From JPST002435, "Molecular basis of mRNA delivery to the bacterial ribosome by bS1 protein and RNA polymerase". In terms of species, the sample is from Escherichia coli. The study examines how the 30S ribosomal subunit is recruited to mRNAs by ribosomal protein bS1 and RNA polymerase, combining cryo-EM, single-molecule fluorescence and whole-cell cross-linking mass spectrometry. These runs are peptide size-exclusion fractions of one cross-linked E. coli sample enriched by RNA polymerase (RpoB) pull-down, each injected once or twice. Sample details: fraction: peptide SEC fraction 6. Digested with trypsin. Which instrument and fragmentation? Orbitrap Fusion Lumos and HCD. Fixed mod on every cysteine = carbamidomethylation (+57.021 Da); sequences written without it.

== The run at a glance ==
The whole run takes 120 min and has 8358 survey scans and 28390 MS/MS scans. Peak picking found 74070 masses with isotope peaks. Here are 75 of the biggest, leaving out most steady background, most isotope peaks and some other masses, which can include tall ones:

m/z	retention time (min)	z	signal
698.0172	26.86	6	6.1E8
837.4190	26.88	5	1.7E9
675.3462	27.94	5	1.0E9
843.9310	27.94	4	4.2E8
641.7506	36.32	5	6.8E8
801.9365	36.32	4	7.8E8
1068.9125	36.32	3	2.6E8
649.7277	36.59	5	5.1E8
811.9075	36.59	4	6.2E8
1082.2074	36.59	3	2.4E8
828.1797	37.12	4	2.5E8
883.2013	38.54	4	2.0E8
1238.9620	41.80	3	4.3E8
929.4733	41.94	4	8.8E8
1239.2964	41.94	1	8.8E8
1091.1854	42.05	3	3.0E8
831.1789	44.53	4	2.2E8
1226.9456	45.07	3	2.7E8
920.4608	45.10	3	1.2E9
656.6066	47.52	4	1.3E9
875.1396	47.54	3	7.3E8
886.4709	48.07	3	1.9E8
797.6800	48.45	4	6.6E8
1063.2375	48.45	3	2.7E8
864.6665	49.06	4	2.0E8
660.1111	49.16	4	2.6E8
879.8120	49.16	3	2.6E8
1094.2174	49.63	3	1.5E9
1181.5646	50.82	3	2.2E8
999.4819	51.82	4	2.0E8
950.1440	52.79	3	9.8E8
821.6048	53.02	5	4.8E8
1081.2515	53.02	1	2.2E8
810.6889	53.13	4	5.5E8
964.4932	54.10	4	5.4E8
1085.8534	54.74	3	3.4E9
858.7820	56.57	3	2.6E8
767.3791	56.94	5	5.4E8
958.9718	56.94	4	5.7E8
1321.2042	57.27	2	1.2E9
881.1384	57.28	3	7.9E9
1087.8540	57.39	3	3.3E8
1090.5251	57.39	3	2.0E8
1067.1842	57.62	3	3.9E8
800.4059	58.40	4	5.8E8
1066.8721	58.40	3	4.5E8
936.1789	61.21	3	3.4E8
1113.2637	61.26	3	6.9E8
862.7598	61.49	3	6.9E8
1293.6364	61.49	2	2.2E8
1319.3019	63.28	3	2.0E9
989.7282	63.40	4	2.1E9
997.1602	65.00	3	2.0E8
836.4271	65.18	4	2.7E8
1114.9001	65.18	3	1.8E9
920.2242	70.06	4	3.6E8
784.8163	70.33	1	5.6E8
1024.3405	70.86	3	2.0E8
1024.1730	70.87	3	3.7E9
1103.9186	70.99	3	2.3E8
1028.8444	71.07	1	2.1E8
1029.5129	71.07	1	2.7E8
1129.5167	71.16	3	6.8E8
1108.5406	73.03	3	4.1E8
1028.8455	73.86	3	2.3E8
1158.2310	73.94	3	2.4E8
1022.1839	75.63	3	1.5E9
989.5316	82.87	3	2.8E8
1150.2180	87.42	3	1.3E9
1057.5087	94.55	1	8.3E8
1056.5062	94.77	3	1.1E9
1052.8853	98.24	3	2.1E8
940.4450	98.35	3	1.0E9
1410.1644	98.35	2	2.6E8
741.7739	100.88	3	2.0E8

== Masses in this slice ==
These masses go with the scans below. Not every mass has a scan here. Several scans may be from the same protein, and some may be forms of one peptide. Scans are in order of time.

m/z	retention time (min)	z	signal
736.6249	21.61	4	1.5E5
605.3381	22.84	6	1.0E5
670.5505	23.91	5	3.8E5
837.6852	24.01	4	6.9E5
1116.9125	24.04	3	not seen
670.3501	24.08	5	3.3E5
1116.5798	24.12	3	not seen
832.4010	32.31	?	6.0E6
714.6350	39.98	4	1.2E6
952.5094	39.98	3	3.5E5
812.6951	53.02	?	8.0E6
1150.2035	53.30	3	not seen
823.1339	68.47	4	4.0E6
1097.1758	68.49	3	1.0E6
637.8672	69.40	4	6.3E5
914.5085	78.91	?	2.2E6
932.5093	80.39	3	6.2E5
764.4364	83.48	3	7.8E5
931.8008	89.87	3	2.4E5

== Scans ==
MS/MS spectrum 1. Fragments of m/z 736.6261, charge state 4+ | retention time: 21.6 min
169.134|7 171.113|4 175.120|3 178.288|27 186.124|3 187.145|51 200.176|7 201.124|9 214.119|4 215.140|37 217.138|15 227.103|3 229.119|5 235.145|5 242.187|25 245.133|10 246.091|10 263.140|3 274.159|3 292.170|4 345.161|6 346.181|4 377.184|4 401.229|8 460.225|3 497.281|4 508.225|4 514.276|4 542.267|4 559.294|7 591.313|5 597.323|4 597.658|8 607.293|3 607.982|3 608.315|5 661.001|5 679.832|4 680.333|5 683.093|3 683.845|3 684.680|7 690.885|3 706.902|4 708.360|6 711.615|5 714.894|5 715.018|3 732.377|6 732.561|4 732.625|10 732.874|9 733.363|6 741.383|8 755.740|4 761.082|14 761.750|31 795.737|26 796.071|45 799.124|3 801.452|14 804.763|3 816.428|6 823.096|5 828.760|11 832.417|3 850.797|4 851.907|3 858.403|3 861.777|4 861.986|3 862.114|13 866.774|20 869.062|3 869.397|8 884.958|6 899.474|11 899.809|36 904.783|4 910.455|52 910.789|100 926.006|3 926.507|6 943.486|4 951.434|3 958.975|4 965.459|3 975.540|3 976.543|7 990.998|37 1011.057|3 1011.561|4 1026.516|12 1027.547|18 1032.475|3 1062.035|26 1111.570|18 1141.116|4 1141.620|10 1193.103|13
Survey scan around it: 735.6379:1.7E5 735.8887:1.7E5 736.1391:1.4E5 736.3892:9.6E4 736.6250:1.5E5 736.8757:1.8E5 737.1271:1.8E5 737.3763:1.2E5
Putative peptide: TLMNVYVAAPDHPIHQEPEPLSEVTR 99%
From: HTH-type transcriptional regulator YhaJ (yhaJ, P67661)
Ions assigned: int. VA (171.11); y1 (175.12); int. NV-CO (186.12); a2 (187.15); int. LS (201.12); int. NV (214.12); b2 (215.14); int. LM-CO (217.14); int. EP (227.10); int. EV (229.12); int. VY-CO (235.15); int. LM (245.13); int. MN (246.09); int. VY (263.14); int. MNV (345.16); b3 (346.18); int. NVY (377.18); y7^2 (401.23); b4 (460.23); int. MNVY (508.23); y9^2 (514.28); b5-NH3 (542.27); b5 (559.29); y5 (591.31); y17^3 (661.00); y24^4 (683.09); y18^3 (684.68); y19^3 (708.36); b19^3 (715.02); parent-NH3^4 (732.38); parent-NH3^4 isotope (732.63); parent-NH3^4 2nd isotope (732.87); y20^3 (741.38); y21^3 (795.74); y21^3 isotope (796.07); y7 (801.45); y14^2 (816.43); y22^3 (828.76); y23^3 (866.77); y15^2 (884.96); y24^3 (910.46); y24^3 isotope (910.79); b17^2 (958.98); y17^2 (991.00); y18^2 (1026.52); y9 (1027.55); y19^2 (1062.04); y20^2 (1111.57); y21^2 (1193.10)

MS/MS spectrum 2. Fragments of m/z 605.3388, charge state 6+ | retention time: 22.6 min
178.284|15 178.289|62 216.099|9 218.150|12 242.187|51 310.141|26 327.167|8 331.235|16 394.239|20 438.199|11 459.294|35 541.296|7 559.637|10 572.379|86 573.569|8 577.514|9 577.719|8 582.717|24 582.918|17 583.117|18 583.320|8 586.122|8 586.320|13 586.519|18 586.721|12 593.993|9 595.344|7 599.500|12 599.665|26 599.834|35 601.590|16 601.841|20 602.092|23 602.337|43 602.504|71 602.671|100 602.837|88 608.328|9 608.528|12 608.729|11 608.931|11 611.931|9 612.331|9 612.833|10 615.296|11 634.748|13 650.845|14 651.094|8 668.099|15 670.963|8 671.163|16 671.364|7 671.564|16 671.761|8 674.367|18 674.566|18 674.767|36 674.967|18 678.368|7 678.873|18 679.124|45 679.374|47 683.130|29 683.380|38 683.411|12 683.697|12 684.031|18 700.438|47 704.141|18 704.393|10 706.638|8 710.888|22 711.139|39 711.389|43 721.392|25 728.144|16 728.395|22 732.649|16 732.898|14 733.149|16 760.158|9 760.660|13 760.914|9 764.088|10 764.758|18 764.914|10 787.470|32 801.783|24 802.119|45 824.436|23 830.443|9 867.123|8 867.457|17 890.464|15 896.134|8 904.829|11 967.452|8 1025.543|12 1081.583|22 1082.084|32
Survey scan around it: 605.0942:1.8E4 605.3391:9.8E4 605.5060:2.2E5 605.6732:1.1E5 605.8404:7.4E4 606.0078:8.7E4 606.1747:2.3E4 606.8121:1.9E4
Putative peptide: LKPLELTQTHWVTLHNIHQLPPDQSQIQLAK 90%
From: Transcriptional regulator SlyA (slyA, P0A8W3)
Ions assigned: y2 (218.15); b2 (242.19); int. PPD (310.14); y3 (331.24); y7^2 (394.24); int. PPDQ (438.20); y4 (459.29); y5 (572.38); parent-H2O^6 (602.34); parent-NH3^6 (602.50); parent-NH3^6 isotope (602.67); parent-NH3^6 2nd isotope (602.84); y11^2 (612.83); y6-NH3 (683.41); y6 (700.44); b19^3 (764.09); y7 (787.47); b20^3 (801.78); b20^3 isotope (802.12); b23^3 (904.83); y19-H2O^2 (1082.08)

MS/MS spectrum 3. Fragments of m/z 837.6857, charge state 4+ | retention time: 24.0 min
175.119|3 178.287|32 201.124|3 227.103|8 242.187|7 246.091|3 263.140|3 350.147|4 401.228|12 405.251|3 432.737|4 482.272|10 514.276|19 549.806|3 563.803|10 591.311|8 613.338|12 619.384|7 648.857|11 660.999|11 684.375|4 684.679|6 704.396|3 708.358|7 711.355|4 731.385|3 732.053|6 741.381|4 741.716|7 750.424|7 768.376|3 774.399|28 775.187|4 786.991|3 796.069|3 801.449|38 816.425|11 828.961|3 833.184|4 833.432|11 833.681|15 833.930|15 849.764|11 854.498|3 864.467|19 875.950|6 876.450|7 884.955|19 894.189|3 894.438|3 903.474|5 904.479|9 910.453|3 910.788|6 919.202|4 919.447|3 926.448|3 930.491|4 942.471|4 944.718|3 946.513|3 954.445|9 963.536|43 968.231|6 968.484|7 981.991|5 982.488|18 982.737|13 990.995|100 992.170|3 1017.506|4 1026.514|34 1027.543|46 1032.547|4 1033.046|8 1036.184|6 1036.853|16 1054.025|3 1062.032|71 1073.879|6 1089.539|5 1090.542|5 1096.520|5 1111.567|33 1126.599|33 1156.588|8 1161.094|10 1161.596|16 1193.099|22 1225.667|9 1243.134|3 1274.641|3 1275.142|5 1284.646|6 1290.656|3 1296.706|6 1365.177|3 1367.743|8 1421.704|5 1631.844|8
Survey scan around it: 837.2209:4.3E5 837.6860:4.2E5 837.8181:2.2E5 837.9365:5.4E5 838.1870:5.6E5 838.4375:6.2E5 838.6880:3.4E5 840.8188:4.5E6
Relative to scan 1, the neutral mass is about 404.24 Da heavier. Recurring here: that scan's y18^2, y18^3, y19^2, y19^3, y20^2, y20^3, y21^2 and y24^3. Moved by the same mass, divided by the ion's charge: scan 1's b2 to 619.38 (b5 here), b3 to 750.42 (b6 here), b4 to 864.47 (b7 here), b5 to 963.54 (b8 here), b17^2 to 1161.09 (b20^2 here).
Putative peptide: KLYTLMNVYVAAPDHPIHQEPEPLSEVTR 99%
From: HTH-type transcriptional regulator YhaJ (yhaJ, P67661)
Ions assigned: y1 (175.12); int. LS (201.12); int. EP (227.10); b2 (242.19); int. MN (246.09); int. VY (263.14); int. PDH (350.15); y7^2 (401.23); b3 (405.25); b7^2 (432.74); b8^2 (482.27); y9^2 (514.28); b9^2 (563.80); y5 (591.31); b10^2 (613.34); b5 (619.38); b11^2 (648.86); y17^3 (661.00); b12^2 (684.38); y18^3 (684.68); y6 (704.40); y19^3 (708.36); y12^2 (711.36); b19^3 (731.39); y20^3 (741.38); y20^3 isotope (741.72); b6 (750.42); b20^3 (774.40); y7 (801.45); y14^2 (816.43); parent-H2O^4 (833.18); parent-NH3^4 (833.43); parent-NH3^4 isotope (833.68); parent-NH3^4 2nd isotope (833.93); b22^3 (849.76); b7 (864.47); y15-H2O^2 (875.95); y15-NH3^2 (876.45); y15^2 (884.96); y24^3 (910.45); y24^3 isotope (910.79); y8 (930.49); y16^2 (942.47); b8-NH3 (946.51); b8 (963.54); y17-H2O^2 (981.99); y17-NH3^2 (982.49); y17^2 (991.00); y18-H2O^2 (1017.51); y18^2 (1026.51); y9 (1027.54); b18^2 (1032.55); b18^2 isotope (1033.05); y27^3 (1036.18); y19^2 (1062.03); y28^3 (1073.88); y20^2 (1111.57); b9 (1126.60); y10 (1156.59); b20^2 (1161.09); b20^2 isotope (1161.60); y21^2 (1193.10); b10 (1225.67); y11 (1284.65); y23-H2O^2 (1290.66); b11 (1296.71); y24^2 (1365.18); b12 (1367.74); y12 (1421.70); y14 (1631.84)

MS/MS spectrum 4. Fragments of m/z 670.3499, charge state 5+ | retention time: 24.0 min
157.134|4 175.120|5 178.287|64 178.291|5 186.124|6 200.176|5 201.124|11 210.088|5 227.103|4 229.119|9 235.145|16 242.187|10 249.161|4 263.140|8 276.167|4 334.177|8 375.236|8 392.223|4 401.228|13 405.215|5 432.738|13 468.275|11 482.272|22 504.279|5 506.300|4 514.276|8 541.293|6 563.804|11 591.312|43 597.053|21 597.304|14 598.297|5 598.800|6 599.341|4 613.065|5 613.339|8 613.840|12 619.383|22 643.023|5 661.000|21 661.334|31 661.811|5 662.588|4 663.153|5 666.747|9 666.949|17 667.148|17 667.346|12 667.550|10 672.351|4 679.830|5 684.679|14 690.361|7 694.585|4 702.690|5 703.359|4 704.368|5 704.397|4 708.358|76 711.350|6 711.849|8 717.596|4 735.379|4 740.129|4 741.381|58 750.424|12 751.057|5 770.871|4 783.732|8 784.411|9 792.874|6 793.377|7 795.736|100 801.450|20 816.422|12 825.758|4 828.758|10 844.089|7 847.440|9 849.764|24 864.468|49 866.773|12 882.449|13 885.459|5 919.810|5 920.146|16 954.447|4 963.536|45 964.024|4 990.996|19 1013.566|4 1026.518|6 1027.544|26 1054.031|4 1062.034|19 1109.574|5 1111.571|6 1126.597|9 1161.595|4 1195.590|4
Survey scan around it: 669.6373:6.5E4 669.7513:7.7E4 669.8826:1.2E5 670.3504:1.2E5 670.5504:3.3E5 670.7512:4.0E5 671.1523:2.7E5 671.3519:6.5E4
Same neutral mass as scan 3, at another charge and at about the same time. Shared peaks include scan 3's y17^2, y17^3, y18^2, y18^3, y19^2, y19^3, y20^2 and y20^3.
Putative peptide: KLYTLMNVYVAAPDHPIHQEPEPLSEVTR 99%
From: HTH-type transcriptional regulator YhaJ (yhaJ, P67661)
Ions assigned: y1 (175.12); int. LS (201.12); int. EP (227.10); int. EV (229.12); int. VY-CO (235.15); b2 (242.19); int. VY (263.14); y2 (276.17); int. YVA (334.18); y3 (375.24); y7-H2O^2 (392.22); y7^2 (401.23); int. YVAA (405.22); b7^2 (432.74); b8^2 (482.27); y4 (504.28); b4 (506.30); y9^2 (514.28); b9^2 (563.80); y5 (591.31); b10^2 (613.34); b10^2 isotope (613.84); b5 (619.38); y17^3 (661.00); y17^3 isotope (661.33); parent-H2O^5 (666.75); parent-NH3^5 (666.95); parent-NH3^5 isotope (667.15); parent-NH3^5 2nd isotope (667.35); parent-NH3^5 3rd isotope (667.55); y18^3 (684.68); y6 (704.40); y19^3 (708.36); y12^2 (711.35); y12^2 isotope (711.85); y20^3 (741.38); b6 (750.42); y21^3 (795.74); y7 (801.45); y14^2 (816.42); y22^3 (828.76); b7-NH3 (847.44); b22^3 (849.76); b7 (864.47); y23^3 (866.77); b24^3 (919.81); b24^3 isotope (920.15); b8 (963.54); y17^2 (991.00); y18^2 (1026.52); y9 (1027.54); y19^2 (1062.03); b9-NH3 (1109.57); y20^2 (1111.57); b9 (1126.60)

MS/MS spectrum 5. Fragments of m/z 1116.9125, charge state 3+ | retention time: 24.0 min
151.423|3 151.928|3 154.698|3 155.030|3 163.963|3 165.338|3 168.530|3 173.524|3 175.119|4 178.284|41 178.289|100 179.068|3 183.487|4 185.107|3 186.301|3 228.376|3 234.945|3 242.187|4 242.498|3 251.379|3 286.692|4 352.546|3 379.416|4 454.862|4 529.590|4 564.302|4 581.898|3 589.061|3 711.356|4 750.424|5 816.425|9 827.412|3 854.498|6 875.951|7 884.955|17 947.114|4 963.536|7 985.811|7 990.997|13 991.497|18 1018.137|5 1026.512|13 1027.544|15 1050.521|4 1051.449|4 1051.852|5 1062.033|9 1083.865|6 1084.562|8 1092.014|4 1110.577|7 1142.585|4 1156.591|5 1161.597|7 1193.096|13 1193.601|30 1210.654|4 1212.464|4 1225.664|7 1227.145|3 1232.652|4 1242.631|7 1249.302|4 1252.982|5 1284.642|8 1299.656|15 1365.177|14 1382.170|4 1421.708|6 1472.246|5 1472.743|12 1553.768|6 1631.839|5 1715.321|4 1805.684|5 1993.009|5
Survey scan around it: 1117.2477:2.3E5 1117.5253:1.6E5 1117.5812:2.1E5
Putative peptide: KLYTLMNVYVAAPDHPIHQEPEPLSEVTR picked at isotope +1 98%
From: HTH-type transcriptional regulator YhaJ (yhaJ, P67661)
Ions assigned: y1 (175.12); b2 (242.19); y12^2 (711.36); b6 (750.42); y14^2 (816.43); y15-H2O^2 (875.95); y15^2 (884.96); b8 (963.54); y17^2 (991.00); y17^2 isotope (991.50); y18^2 (1026.51); y9 (1027.54); y19^2 (1062.03); parent-H2O^3 (1110.58); y10 (1156.59); y21^2 (1193.10); y21^2 isotope (1193.60); b10 (1225.66); y22^2 (1242.63); y11 (1284.64); y23^2 (1299.66); y24^2 (1365.18); y12 (1421.71); y26^2 (1472.25); y26^2 isotope (1472.74); y27^2 (1553.77); y14 (1631.84)

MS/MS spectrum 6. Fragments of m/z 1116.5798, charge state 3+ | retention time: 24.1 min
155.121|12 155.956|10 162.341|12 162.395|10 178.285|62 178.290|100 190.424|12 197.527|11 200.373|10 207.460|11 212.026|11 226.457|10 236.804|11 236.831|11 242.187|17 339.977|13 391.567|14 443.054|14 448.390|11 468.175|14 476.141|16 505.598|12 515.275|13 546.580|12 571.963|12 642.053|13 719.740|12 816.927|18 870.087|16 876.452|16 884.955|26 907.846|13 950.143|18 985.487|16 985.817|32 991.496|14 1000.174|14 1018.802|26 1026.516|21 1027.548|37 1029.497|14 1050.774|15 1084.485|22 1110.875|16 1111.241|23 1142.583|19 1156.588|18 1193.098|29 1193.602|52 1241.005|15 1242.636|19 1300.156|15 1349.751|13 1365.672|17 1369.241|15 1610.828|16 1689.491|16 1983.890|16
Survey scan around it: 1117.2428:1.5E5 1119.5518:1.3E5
The same neutral mass as scan 3, at another charge and at about the same time. Shared peaks include that scan's b2, y9, y10, y15^2, y18^2 and y21^2.
Putative peptide: KLYTLMNVYVAAPDHPIHQEPEPLSEVTR 90%
From: HTH-type transcriptional regulator YhaJ (yhaJ, P67661)
Ions assigned: b2 (242.19); y15^2 (884.96); y18^2 (1026.52); y9 (1027.55); y10 (1156.59); y21^2 (1193.10); y21^2 isotope (1193.60); y22^2 (1242.64)

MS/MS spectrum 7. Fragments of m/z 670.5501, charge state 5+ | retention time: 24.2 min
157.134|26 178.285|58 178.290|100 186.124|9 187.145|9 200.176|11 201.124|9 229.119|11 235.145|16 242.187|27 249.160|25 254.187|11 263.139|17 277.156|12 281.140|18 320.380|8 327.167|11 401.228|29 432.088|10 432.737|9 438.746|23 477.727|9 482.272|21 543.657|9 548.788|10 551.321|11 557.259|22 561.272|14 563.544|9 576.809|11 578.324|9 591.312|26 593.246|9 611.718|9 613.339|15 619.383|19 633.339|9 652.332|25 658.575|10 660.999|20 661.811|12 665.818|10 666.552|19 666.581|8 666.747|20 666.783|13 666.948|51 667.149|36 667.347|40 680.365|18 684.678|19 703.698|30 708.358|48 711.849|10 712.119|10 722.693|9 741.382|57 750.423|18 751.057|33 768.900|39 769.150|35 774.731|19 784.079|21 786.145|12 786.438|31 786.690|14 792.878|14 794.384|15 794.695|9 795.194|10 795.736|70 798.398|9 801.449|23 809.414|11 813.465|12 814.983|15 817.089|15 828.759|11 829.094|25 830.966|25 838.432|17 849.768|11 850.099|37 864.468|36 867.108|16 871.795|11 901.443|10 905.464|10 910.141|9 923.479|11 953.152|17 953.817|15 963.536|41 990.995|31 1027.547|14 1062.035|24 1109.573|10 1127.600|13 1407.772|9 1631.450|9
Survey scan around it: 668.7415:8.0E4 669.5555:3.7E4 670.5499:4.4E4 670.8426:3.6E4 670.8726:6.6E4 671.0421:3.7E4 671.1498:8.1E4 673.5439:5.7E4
Putative peptide: KLYTLMNVYVAAPDHPIHQEPEPLSEVTR picked at isotope +1 90%
From: HTH-type transcriptional regulator YhaJ (yhaJ, P67661)
Ions assigned: b2 (242.19); y7^2 (401.23); b7^2 (432.74); b8^2 (482.27); y5 (591.31); b10^2 (613.34); b5 (619.38); y17^3 (661.00); parent-H2O^5 (666.75); parent-NH3^5 (666.95); parent-NH3^5 isotope (667.15); parent-NH3^5 2nd isotope (667.35); y18^3 (684.68); y19^3 (708.36); y20^3 (741.38); b6 (750.42); y21^3 (795.74); y7 (801.45); y22^3 (828.76); y22^3 isotope (829.09); b22^3 (849.77); b22^3 isotope (850.10); b7 (864.47); b8 (963.54); y17^2 (991.00); y9 (1027.55); y19^2 (1062.04); b9-NH3 (1109.57)

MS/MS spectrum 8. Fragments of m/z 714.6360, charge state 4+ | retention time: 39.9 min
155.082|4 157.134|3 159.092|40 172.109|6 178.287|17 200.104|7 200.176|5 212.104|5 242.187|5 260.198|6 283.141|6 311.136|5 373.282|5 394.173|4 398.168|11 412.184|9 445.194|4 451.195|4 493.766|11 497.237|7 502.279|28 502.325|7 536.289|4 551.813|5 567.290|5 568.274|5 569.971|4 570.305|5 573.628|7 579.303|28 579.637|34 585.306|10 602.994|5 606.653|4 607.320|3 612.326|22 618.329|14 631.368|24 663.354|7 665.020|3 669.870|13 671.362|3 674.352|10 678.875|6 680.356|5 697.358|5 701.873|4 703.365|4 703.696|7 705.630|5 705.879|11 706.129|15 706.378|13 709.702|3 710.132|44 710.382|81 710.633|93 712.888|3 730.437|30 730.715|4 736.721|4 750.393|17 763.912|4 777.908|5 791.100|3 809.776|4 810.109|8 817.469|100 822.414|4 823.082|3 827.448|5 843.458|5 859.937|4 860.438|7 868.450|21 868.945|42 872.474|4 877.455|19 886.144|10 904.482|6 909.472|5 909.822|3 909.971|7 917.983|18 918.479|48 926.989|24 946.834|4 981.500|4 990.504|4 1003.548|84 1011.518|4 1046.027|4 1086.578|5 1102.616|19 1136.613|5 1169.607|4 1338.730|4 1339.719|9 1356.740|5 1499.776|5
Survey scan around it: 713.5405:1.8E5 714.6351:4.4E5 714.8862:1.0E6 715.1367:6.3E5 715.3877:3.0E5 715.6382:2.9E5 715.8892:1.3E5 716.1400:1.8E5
Putative peptide: QAGATGVVTALHHIPNGEVWSVEEILK 99%
From: Mannonate dehydratase (uxuA, P24215)
Ions assigned: Imm-W (159.09); a2 (172.11); b2 (200.10); int. PN (212.10); y2-H2O (242.19); y2 (260.20); b4-NH3 (311.14); y3 (373.28); int. PNGE (398.17); b5-NH3 (412.18); int. SVEE (445.19); y8-NH3^2 (493.77); int. PNGEV (497.24); y8^2 (502.28); y4 (502.33); y9^2 (551.81); b7-H2O (567.29); b7-NH3 (568.27); b7 (585.31); b19^3 (618.33); y5 (631.37); b14-H2O^2 (669.87); b14^2 (678.88); b20^3 (680.36); y12^2 (701.87); parent-H2O^4 (710.13); parent-NH3^4 (710.38); parent-NH3^4 isotope (710.63); y6 (730.44); y13^2 (750.39); y22^3 (809.78); y22^3 isotope (810.11); y7 (817.47); y23^3 (843.46); b18-H2O^2 (868.45); b18-NH3^2 (868.95); b18^2 (877.46); y25^3 (886.14); y26^3 (909.82); b19-H2O^2 (917.98); b19-NH3^2 (918.48); b19^2 (926.99); y8 (1003.55); b20-NH3^2 (1011.52); y19^2 (1086.58); y9 (1102.62); b14-H2O (1338.73); b14-NH3 (1339.72); b14 (1356.74); y13 (1499.78)

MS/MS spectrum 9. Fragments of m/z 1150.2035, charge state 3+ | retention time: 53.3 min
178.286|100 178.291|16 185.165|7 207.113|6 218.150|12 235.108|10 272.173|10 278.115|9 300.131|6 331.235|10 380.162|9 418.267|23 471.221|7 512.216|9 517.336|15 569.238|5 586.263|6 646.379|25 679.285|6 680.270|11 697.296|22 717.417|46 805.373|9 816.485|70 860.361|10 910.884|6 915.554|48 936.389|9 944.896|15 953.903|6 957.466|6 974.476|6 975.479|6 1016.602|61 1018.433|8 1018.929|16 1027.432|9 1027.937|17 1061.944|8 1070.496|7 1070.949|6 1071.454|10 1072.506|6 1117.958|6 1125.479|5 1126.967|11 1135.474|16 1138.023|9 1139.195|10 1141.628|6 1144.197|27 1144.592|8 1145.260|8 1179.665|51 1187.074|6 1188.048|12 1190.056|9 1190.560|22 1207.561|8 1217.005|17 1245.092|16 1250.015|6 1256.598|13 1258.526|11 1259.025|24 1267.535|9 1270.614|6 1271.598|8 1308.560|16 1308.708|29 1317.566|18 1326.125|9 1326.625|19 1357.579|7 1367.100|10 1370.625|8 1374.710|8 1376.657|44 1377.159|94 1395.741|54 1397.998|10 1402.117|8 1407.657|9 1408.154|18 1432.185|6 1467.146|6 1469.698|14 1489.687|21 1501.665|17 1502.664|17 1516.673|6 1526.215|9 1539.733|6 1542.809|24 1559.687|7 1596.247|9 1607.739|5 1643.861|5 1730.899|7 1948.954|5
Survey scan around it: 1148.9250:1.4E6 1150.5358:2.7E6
Putative peptide: FSYNGQPLYHYMGCSTFSEYTVVAEVSLAK 99%
From: S-(hydroxymethyl)glutathione dehydrogenase (frmA, P25437)
Ions assigned: a2 (207.11); y2 (218.15); b2 (235.11); int. YN (278.12); int. NGQ (300.13); y3 (331.24); b3-H2O (380.16); y4 (418.27); b4 (512.22); y5 (517.34); b5 (569.24); y6 (646.38); b6-H2O (679.29); b6-NH3 (680.27); b6 (697.30); y7 (717.42); int. PLYHYM (805.37); y8 (816.49); y9 (915.55); b16-H2O^2 (944.90); b16^2 (953.90); y18^2 (974.48); y10 (1016.60); b17-H2O^2 (1018.43); b17-NH3^2 (1018.93); b17^2 (1027.43); b17^2 isotope (1027.94); b18-H2O^2 (1061.94); b9 (1070.50); b18^2 (1070.95); b18^2 isotope (1071.45); b19-NH3^2 (1126.97); b19^2 (1135.47); parent-H2O^3 (1144.20); y11 (1179.67); y21^2 (1190.06); y21^2 isotope (1190.56); b10 (1207.56); b20^2 (1217.01); b21-H2O^2 (1258.53); b21-NH3^2 (1259.03); b21^2 (1267.54); y22^2 (1271.60); b22-NH3^2 (1308.56); y12 (1308.71); b11 (1370.63); y24^2 (1376.66); y24^2 isotope (1377.16); y13 (1395.74); b24^2 (1402.12); y25-NH3^2 (1432.19); b12 (1501.67); b12 isotope (1502.66); y27^2 (1526.22); y14 (1542.81); b27^2 (1559.69); y28^2 (1607.74); y15 (1643.86); y16 (1730.90)

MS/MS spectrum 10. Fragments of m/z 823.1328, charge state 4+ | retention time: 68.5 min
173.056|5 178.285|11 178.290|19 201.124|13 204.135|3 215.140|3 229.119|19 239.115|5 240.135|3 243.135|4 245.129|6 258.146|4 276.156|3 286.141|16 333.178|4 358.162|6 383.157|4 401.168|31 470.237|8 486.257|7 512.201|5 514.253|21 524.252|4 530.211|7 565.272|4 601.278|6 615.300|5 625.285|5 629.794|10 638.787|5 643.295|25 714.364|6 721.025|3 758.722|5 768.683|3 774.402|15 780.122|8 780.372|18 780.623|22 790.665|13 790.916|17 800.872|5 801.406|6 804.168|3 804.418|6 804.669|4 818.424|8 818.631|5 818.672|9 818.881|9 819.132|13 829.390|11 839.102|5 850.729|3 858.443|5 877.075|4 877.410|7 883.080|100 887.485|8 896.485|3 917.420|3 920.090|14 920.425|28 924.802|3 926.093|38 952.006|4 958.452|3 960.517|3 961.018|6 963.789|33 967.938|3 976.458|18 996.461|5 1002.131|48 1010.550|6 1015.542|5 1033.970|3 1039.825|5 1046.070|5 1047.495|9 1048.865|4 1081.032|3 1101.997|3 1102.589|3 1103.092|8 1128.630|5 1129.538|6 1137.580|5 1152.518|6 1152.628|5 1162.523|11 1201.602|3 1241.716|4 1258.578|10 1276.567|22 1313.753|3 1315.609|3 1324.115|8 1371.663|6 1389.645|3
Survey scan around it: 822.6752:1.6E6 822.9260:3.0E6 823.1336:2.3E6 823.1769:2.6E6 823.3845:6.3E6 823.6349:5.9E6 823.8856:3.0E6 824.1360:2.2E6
Putative peptide: GDIDLEPFVTHTMSLDEINDAFDLMHEGK 99%
From: S-(hydroxymethyl)glutathione dehydrogenase (frmA, P25437)
Ions assigned: b2 (173.06); int. VT (201.12); y2 (204.14); int. LE-CO (215.14); int. DI (229.12); int. TH (239.12); int. LE (243.14); int. PF (245.13); a3 (258.15); b3 (286.14); y3 (333.18); int. DLE (358.16); b4-H2O (383.16); b4 (401.17); y4 (470.24); a5 (486.26); b5 (514.25); y9^2 (524.25); y5 (601.28); a6 (615.30); b6-H2O (625.29); y11^2 (638.79); b6 (643.30); y6 (714.36); y20^3 (768.68); y27^4 (780.12); y27^4 isotope (780.37); y27^4 2nd isotope (780.62); parent-H2O^4 (818.63); parent-NH3^4 (818.88); parent-NH3^4 isotope (819.13); y7 (829.39); y22^3 (850.73); b16-H2O^2 (877.41); y23^3 (883.08); y16^2 (917.42); y24^3 (926.09); y8-H2O (958.45); y25^3 (963.79); y8 (976.46); y26^3 (1002.13); y27^3 (1039.83); y9 (1047.50); y19^2 (1102.00); y20^2 (1152.52); y10 (1162.52); y11 (1276.57); y23-NH3^2 (1315.61); y23^2 (1324.12); y12 (1389.65)

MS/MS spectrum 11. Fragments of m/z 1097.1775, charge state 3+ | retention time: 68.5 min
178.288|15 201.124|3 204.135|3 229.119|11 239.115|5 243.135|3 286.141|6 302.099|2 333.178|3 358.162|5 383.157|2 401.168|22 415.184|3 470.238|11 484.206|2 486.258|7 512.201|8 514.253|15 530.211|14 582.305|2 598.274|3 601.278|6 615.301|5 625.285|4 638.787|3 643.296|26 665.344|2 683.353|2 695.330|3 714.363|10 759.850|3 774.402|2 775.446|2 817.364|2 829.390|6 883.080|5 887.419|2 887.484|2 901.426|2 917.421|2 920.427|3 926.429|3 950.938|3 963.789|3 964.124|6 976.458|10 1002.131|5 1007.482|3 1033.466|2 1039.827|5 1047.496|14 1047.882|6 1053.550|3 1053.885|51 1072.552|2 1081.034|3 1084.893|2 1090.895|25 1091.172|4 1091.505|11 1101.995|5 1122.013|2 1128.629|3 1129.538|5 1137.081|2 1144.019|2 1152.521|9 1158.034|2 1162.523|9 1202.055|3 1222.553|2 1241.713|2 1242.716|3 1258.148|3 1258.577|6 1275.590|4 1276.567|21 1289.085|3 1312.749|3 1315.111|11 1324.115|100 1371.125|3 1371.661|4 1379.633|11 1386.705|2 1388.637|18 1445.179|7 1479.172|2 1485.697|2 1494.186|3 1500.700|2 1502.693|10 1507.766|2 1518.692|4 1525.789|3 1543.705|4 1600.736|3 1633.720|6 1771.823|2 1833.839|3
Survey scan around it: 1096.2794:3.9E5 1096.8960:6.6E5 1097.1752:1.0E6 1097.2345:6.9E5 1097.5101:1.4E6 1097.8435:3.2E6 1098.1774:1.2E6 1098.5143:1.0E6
Same neutral mass as scan 10, in a different charge state and at about the same time. The peaks in common include that scan's y11, y11^2, y16^2, y19^2, y20^2, y23^2, y26^3 and y27^3.
Putative peptide: GDIDLEPFVTHTMSLDEINDAFDLMHEGK 99%
From: S-(hydroxymethyl)glutathione dehydrogenase (frmA, P25437)
Ions assigned: int. VT (201.12); y2 (204.14); int. DI (229.12); int. TH (239.12); int. LE (243.14); b3 (286.14); y3 (333.18); int. DLE (358.16); b4-H2O (383.16); b4 (401.17); y4 (470.24); a5 (486.26); b5 (514.25); int. PFVTH (582.31); y5 (601.28); a6 (615.30); b6-H2O (625.29); y11^2 (638.79); b6 (643.30); int. PFVTHT (683.35); y12^2 (695.33); y6 (714.36); y13^2 (759.85); y14^2 (817.36); y7 (829.39); b8 (887.42); y16^2 (917.42); b17^2 (950.94); y8 (976.46); y26^3 (1002.13); b18^2 (1007.48); y18^2 (1033.47); y27^3 (1039.83); y9 (1047.50); parent-H2O^3 (1091.17); parent-NH3^3 (1091.51); y19^2 (1102.00); b20^2 (1122.01); y20^2 (1152.52); y10 (1162.52); y21^2 (1202.06); b22-NH3^2 (1222.55); y22^2 (1275.59); y11 (1276.57); y23-H2O^2 (1315.11); y23^2 (1324.12); y24-H2O^2 (1379.63); y24^2 (1388.64); y25^2 (1445.18); b26^2 (1479.17); y26-NH3^2 (1494.19); y26^2 (1502.69); y13 (1518.69); b14 (1543.71); y14 (1633.72); b16 (1771.82); y16 (1833.84)

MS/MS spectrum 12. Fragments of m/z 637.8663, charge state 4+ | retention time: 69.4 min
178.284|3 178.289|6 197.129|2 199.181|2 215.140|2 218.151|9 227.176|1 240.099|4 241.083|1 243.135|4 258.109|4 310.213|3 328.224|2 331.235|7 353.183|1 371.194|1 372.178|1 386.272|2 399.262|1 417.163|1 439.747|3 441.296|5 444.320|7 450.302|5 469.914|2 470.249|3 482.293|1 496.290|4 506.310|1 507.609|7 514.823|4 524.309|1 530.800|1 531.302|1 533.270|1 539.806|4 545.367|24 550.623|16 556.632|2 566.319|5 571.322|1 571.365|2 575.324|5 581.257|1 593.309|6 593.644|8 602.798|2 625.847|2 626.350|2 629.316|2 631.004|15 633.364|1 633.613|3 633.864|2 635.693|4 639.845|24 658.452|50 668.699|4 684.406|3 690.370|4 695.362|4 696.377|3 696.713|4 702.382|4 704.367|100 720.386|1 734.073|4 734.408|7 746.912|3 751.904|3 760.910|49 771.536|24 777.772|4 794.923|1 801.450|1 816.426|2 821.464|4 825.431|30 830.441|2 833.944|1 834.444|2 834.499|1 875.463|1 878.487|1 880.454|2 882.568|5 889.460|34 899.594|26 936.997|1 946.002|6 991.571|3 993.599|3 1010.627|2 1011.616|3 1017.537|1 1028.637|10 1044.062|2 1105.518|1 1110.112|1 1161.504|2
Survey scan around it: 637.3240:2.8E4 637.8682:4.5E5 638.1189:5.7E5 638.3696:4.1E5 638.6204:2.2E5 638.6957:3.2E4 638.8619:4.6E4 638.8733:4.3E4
Putative peptide: TRAEILHGISAEELEQLITLIAK 99%
From: Transcriptional regulator SlyA (slyA, P0A8W3)
Ions assigned: int. IT-H2O (197.13); int. IL-CO (199.18); int. IT (215.14); y2 (218.15); int. IL (227.18); int. EQ-H2O (240.10); int. EI (243.14); int. EQ (258.11); int. LIT-H2O (310.21); int. LIT (328.22); y3 (331.24); int. LEQ-H2O (353.18); int. LEQ (371.19); int. EEL (372.18); y7^2 (386.27); int. TLIA (399.26); int. SAEE (417.16); b8^2 (439.75); y8-H2O^2 (441.30); y4 (444.32); y8^2 (450.30); b13^3 (469.91); b13^3 isotope (470.25); b9^2 (496.29); y9-NH3^2 (506.31); b14^3 (507.61); y9^2 (514.82); b10-H2O^2 (530.80); b10-H2O^2 isotope (531.30); b10^2 (539.81); y5 (545.37); b15^3 (550.62); b11-H2O^2 (566.32); b5 (571.32); y10^2 (571.37); b11^2 (575.32); b16^3 (593.31); b16^3 isotope (593.64); b17^3 (631.00); parent-H2O^4 (633.36); parent-NH3^4 (633.61); parent-NH3^4 isotope (633.86); b12^2 (639.85); y6 (658.45); b18^3 (668.70); b6 (684.41); b13-H2O^2 (695.36); b19^3 (702.38); b13^2 (704.37); b14-H2O^2 (751.90); b14^2 (760.91); y7 (771.54); b21^3 (777.77); b22^3 (801.45); b15-H2O^2 (816.43); b7 (821.46); b15^2 (825.43); b8 (878.49); b16-H2O^2 (880.45); y8-NH3 (882.57); b16^2 (889.46); y8 (899.59); b17-H2O^2 (937.00); b17^2 (946.00); b9 (991.57); y9-H2O (1010.63); y9-NH3 (1011.62); y9 (1028.64); b19-H2O^2 (1044.06)

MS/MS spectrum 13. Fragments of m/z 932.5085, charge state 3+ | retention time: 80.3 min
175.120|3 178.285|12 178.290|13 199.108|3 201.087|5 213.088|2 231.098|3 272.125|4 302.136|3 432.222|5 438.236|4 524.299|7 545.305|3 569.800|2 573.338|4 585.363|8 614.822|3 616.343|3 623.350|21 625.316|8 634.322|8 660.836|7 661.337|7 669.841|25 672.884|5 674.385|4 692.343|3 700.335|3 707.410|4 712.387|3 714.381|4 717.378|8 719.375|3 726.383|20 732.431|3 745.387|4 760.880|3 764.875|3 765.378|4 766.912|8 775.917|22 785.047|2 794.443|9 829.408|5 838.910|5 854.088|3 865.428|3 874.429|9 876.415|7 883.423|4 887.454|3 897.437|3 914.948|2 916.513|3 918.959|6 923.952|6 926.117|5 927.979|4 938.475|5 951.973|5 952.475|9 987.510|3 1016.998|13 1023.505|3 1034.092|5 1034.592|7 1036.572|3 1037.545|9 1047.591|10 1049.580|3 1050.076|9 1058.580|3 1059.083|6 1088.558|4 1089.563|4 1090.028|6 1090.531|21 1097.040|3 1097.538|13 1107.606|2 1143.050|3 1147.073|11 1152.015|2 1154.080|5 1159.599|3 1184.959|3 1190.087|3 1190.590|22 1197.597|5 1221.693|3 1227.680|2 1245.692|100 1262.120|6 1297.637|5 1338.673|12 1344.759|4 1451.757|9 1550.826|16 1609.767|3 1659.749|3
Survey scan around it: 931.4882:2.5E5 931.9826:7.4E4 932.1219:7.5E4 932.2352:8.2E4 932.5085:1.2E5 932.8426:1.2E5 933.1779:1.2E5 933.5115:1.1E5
Putative peptide: GWETHLTIVTEALVPTPAFFPLIDK 90%
From: HTH-type transcriptional regulator YhaJ (yhaJ, P67661)
Ions assigned: int. PT (199.11); int. EA (201.09); int. ET-H2O (213.09); int. ET (231.10); int. TEA (302.14); y9^2 (524.30); b10^2 (569.80); y5 (585.36); y11^2 (623.35); b11-H2O^2 (625.32); b11^2 (634.32); b12-H2O^2 (660.84); int. PTPAFF (661.34); b12^2 (669.84); y12^2 (672.88); b13-H2O^2 (717.38); b13^2 (726.38); y6 (732.43); b14-H2O^2 (766.91); b14^2 (775.92); b8 (938.48); b9 (1037.55); y9 (1047.59); y11-H2O (1227.68); y11 (1245.69); b12 (1338.67); y12 (1344.76); b13 (1451.76); b14 (1550.83)

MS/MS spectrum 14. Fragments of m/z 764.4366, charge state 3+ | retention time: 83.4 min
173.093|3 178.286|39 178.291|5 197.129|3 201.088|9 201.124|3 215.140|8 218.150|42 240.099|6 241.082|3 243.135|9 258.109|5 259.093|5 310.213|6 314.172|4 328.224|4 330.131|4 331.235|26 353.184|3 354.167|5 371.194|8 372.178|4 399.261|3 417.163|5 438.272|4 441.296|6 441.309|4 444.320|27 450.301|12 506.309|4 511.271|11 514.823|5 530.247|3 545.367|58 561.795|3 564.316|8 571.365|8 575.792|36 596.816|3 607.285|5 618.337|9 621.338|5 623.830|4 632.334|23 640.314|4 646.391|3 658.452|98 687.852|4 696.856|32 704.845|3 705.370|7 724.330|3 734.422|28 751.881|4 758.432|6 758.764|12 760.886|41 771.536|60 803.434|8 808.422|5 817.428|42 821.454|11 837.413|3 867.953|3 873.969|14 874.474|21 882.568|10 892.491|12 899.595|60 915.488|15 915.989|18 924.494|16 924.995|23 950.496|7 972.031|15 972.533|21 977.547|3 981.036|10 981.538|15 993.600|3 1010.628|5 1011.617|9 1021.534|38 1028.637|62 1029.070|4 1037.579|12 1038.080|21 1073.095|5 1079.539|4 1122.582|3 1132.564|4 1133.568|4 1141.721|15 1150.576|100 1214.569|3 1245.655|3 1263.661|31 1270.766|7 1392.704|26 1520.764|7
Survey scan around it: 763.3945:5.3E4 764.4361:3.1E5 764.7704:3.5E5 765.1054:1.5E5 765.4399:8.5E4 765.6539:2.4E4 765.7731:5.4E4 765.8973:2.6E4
Against scan 12, this peptide measures about 257.15 Da lighter. Shared peaks include scan 12's y5, y6, y7, y8, y8^2, y9, y9^2 and y10^2. Moved by the same mass, divided by the ion's charge: that scan's b5 to 314.17 (b3 here), b7 to 564.32 (b5 here), b8 to 621.34 (b6 here), b9 to 734.42 (b7 here), b12^2 to 511.27 (b10^2 here).
Putative peptide: AEILHGISAEELEQLITLIAK 99%
From: Transcriptional regulator SlyA (slyA, P0A8W3)
Ions assigned: a2 (173.09); int. IT-H2O (197.13); b2 (201.09); y2-NH3 (201.12); int. IT (215.14); y2 (218.15); int. EQ-H2O (240.10); int. EE-H2O (241.08); int. EI (243.14); int. EQ (258.11); int. EE (259.09); int. LIT-H2O (310.21); b3 (314.17); int. LIT (328.22); int. AEE (330.13); y3 (331.24); int. LEQ-H2O (353.18); int. EEL-H2O (354.17); int. LEQ (371.19); int. EEL (372.18); int. TLIA (399.26); int. SAEE (417.16); y8-H2O^2 (441.30); int. LITL (441.31); y4 (444.32); y8^2 (450.30); y9-NH3^2 (506.31); b10^2 (511.27); y9^2 (514.82); y5 (545.37); b5 (564.32); y10^2 (571.37); b11^2 (575.79); b6 (621.34); b12^2 (632.33); y6 (658.45); b13-H2O^2 (687.85); b13^2 (696.86); b7 (734.42); b14-H2O^2 (751.88); parent-H2O^3 (758.43); parent-NH3^3 (758.76); b14^2 (760.89); y7 (771.54); b15-H2O^2 (808.42); b15^2 (817.43); b8 (821.45); b16^2 (873.97); b9-H2O (874.47); y8-NH3 (882.57); b9 (892.49); y8 (899.60); b17-H2O^2 (915.49); b17-NH3^2 (915.99); b17^2 (924.49); b17^2 isotope (925.00); b18-H2O^2 (972.03); b18-H2O^2 isotope (972.53); b18^2 (981.04); b18^2 isotope (981.54); y9-H2O (1010.63); y9-NH3 (1011.62); b10 (1021.53); y9 (1028.64); b19-NH3^2 (1029.07); b19^2 (1037.58); b19^2 isotope (1038.08); b20^2 (1073.10); a11 (1122.58); b11-H2O (1132.56); b11-H2O isotope (1133.57); y10 (1141.72); b11 (1150.58); b12-H2O (1245.66); b12 (1263.66); y11 (1270.77); b13 (1392.70); b14 (1520.76)

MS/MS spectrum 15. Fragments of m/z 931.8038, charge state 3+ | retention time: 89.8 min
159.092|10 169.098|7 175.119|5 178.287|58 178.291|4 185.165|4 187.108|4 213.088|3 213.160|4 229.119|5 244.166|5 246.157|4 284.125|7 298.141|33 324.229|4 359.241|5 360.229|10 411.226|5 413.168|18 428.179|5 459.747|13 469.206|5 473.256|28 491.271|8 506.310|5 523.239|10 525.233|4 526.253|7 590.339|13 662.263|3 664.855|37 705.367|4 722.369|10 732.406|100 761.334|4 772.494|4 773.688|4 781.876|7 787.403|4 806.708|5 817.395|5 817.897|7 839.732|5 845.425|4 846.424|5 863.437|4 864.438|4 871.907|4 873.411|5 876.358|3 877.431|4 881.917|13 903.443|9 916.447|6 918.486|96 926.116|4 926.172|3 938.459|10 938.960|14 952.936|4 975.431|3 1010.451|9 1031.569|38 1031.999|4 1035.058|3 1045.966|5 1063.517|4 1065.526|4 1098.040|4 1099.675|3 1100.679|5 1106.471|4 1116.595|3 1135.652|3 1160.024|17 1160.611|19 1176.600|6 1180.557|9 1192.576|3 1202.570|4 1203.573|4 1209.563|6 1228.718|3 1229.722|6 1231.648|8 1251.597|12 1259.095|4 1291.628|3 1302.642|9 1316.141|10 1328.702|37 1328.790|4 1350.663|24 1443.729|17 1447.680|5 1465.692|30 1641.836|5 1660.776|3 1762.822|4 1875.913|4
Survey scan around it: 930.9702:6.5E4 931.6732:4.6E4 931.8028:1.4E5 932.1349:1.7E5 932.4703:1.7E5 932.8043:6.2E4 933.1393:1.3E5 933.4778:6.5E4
Putative peptide: VLFMVDGTTTDAVDPAEIWPEFIAR 99%
From: tRNA modification GTPase MnmE (mnmE, Q8XB41)
Ions assigned: Imm-W (159.09); int. PA (169.10); y1 (175.12); a2 (185.17); int. DP (213.09); b2 (213.16); y2 (246.16); int. DPA (284.13); int. PAE (298.14); y3 (359.24); b3 (360.23); int. PAEI (411.23); int. DPAE (413.17); y7^2 (459.75); b4-H2O (473.26); b4 (491.27); y4 (506.31); b5 (590.34); y11^2 (664.86); b6 (705.37); y12^2 (722.37); y6 (732.41); b8-H2O (845.43); b8 (863.44); b8 isotope (864.44); y7 (918.49); y8 (1031.57); b10 (1065.53); y9 (1160.61); b11 (1180.56); y10 (1231.65); b12 (1251.60); y11 (1328.70); b13 (1350.66); y12 (1443.73); b14-H2O (1447.68); b14 (1465.69); b17 (1762.82); b18 (1875.91)

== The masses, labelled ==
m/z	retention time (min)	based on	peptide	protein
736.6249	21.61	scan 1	TLMNVYVAAPDHPIHQEPEPLSEVTR	yhaJ
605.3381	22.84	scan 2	LKPLELTQTHWVTLHNIHQLPPDQSQIQLAK	slyA
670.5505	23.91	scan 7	KLYTLMNVYVAAPDHPIHQEPEPLSEVTR picked at isotope +1	yhaJ
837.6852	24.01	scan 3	KLYTLMNVYVAAPDHPIHQEPEPLSEVTR	yhaJ
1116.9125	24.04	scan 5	KLYTLMNVYVAAPDHPIHQEPEPLSEVTR picked at isotope +1	yhaJ
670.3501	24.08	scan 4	KLYTLMNVYVAAPDHPIHQEPEPLSEVTR	yhaJ
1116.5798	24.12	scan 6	KLYTLMNVYVAAPDHPIHQEPEPLSEVTR	yhaJ
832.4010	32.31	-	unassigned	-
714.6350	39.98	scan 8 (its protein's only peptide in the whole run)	QAGATGVVTALHHIPNGEVWSVEEILK	uxuA (rests on one peptide)
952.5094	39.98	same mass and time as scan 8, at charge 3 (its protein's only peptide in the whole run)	QAGATGVVTALHHIPNGEVWSVEEILK	uxuA (rests on one peptide)
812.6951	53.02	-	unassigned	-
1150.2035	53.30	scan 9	FSYNGQPLYHYMGCSTFSEYTVVAEVSLAK	frmA
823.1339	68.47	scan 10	GDIDLEPFVTHTMSLDEINDAFDLMHEGK	frmA
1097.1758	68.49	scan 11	GDIDLEPFVTHTMSLDEINDAFDLMHEGK	frmA
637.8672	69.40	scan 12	TRAEILHGISAEELEQLITLIAK	slyA
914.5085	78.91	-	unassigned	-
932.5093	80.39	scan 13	GWETHLTIVTEALVPTPAFFPLIDK	yhaJ
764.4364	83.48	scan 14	AEILHGISAEELEQLITLIAK	slyA
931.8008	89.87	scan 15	VLFMVDGTTTDAVDPAEIWPEFIAR	mnmE

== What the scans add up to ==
- Scans 1, 3, 4, 5, 6, 7 and 13: 3 peptides of HTH-type transcriptional regulator YhaJ (yhaJ, P67661). These scans cover residues 94-118 and 166-194 of its 298 residues.
- Scans 2, 12 and 14: 3 peptides of Transcriptional regulator SlyA (slyA, P0A8W3). These scans cover residues 24-54 and 110-132 of its 144 residues.
- Scans 9, 10 and 11: 2 peptides of S-(hydroxymethyl)glutathione dehydrogenase (frmA, P25437). These scans cover residues 125-154 and 333-361 of its 369 residues.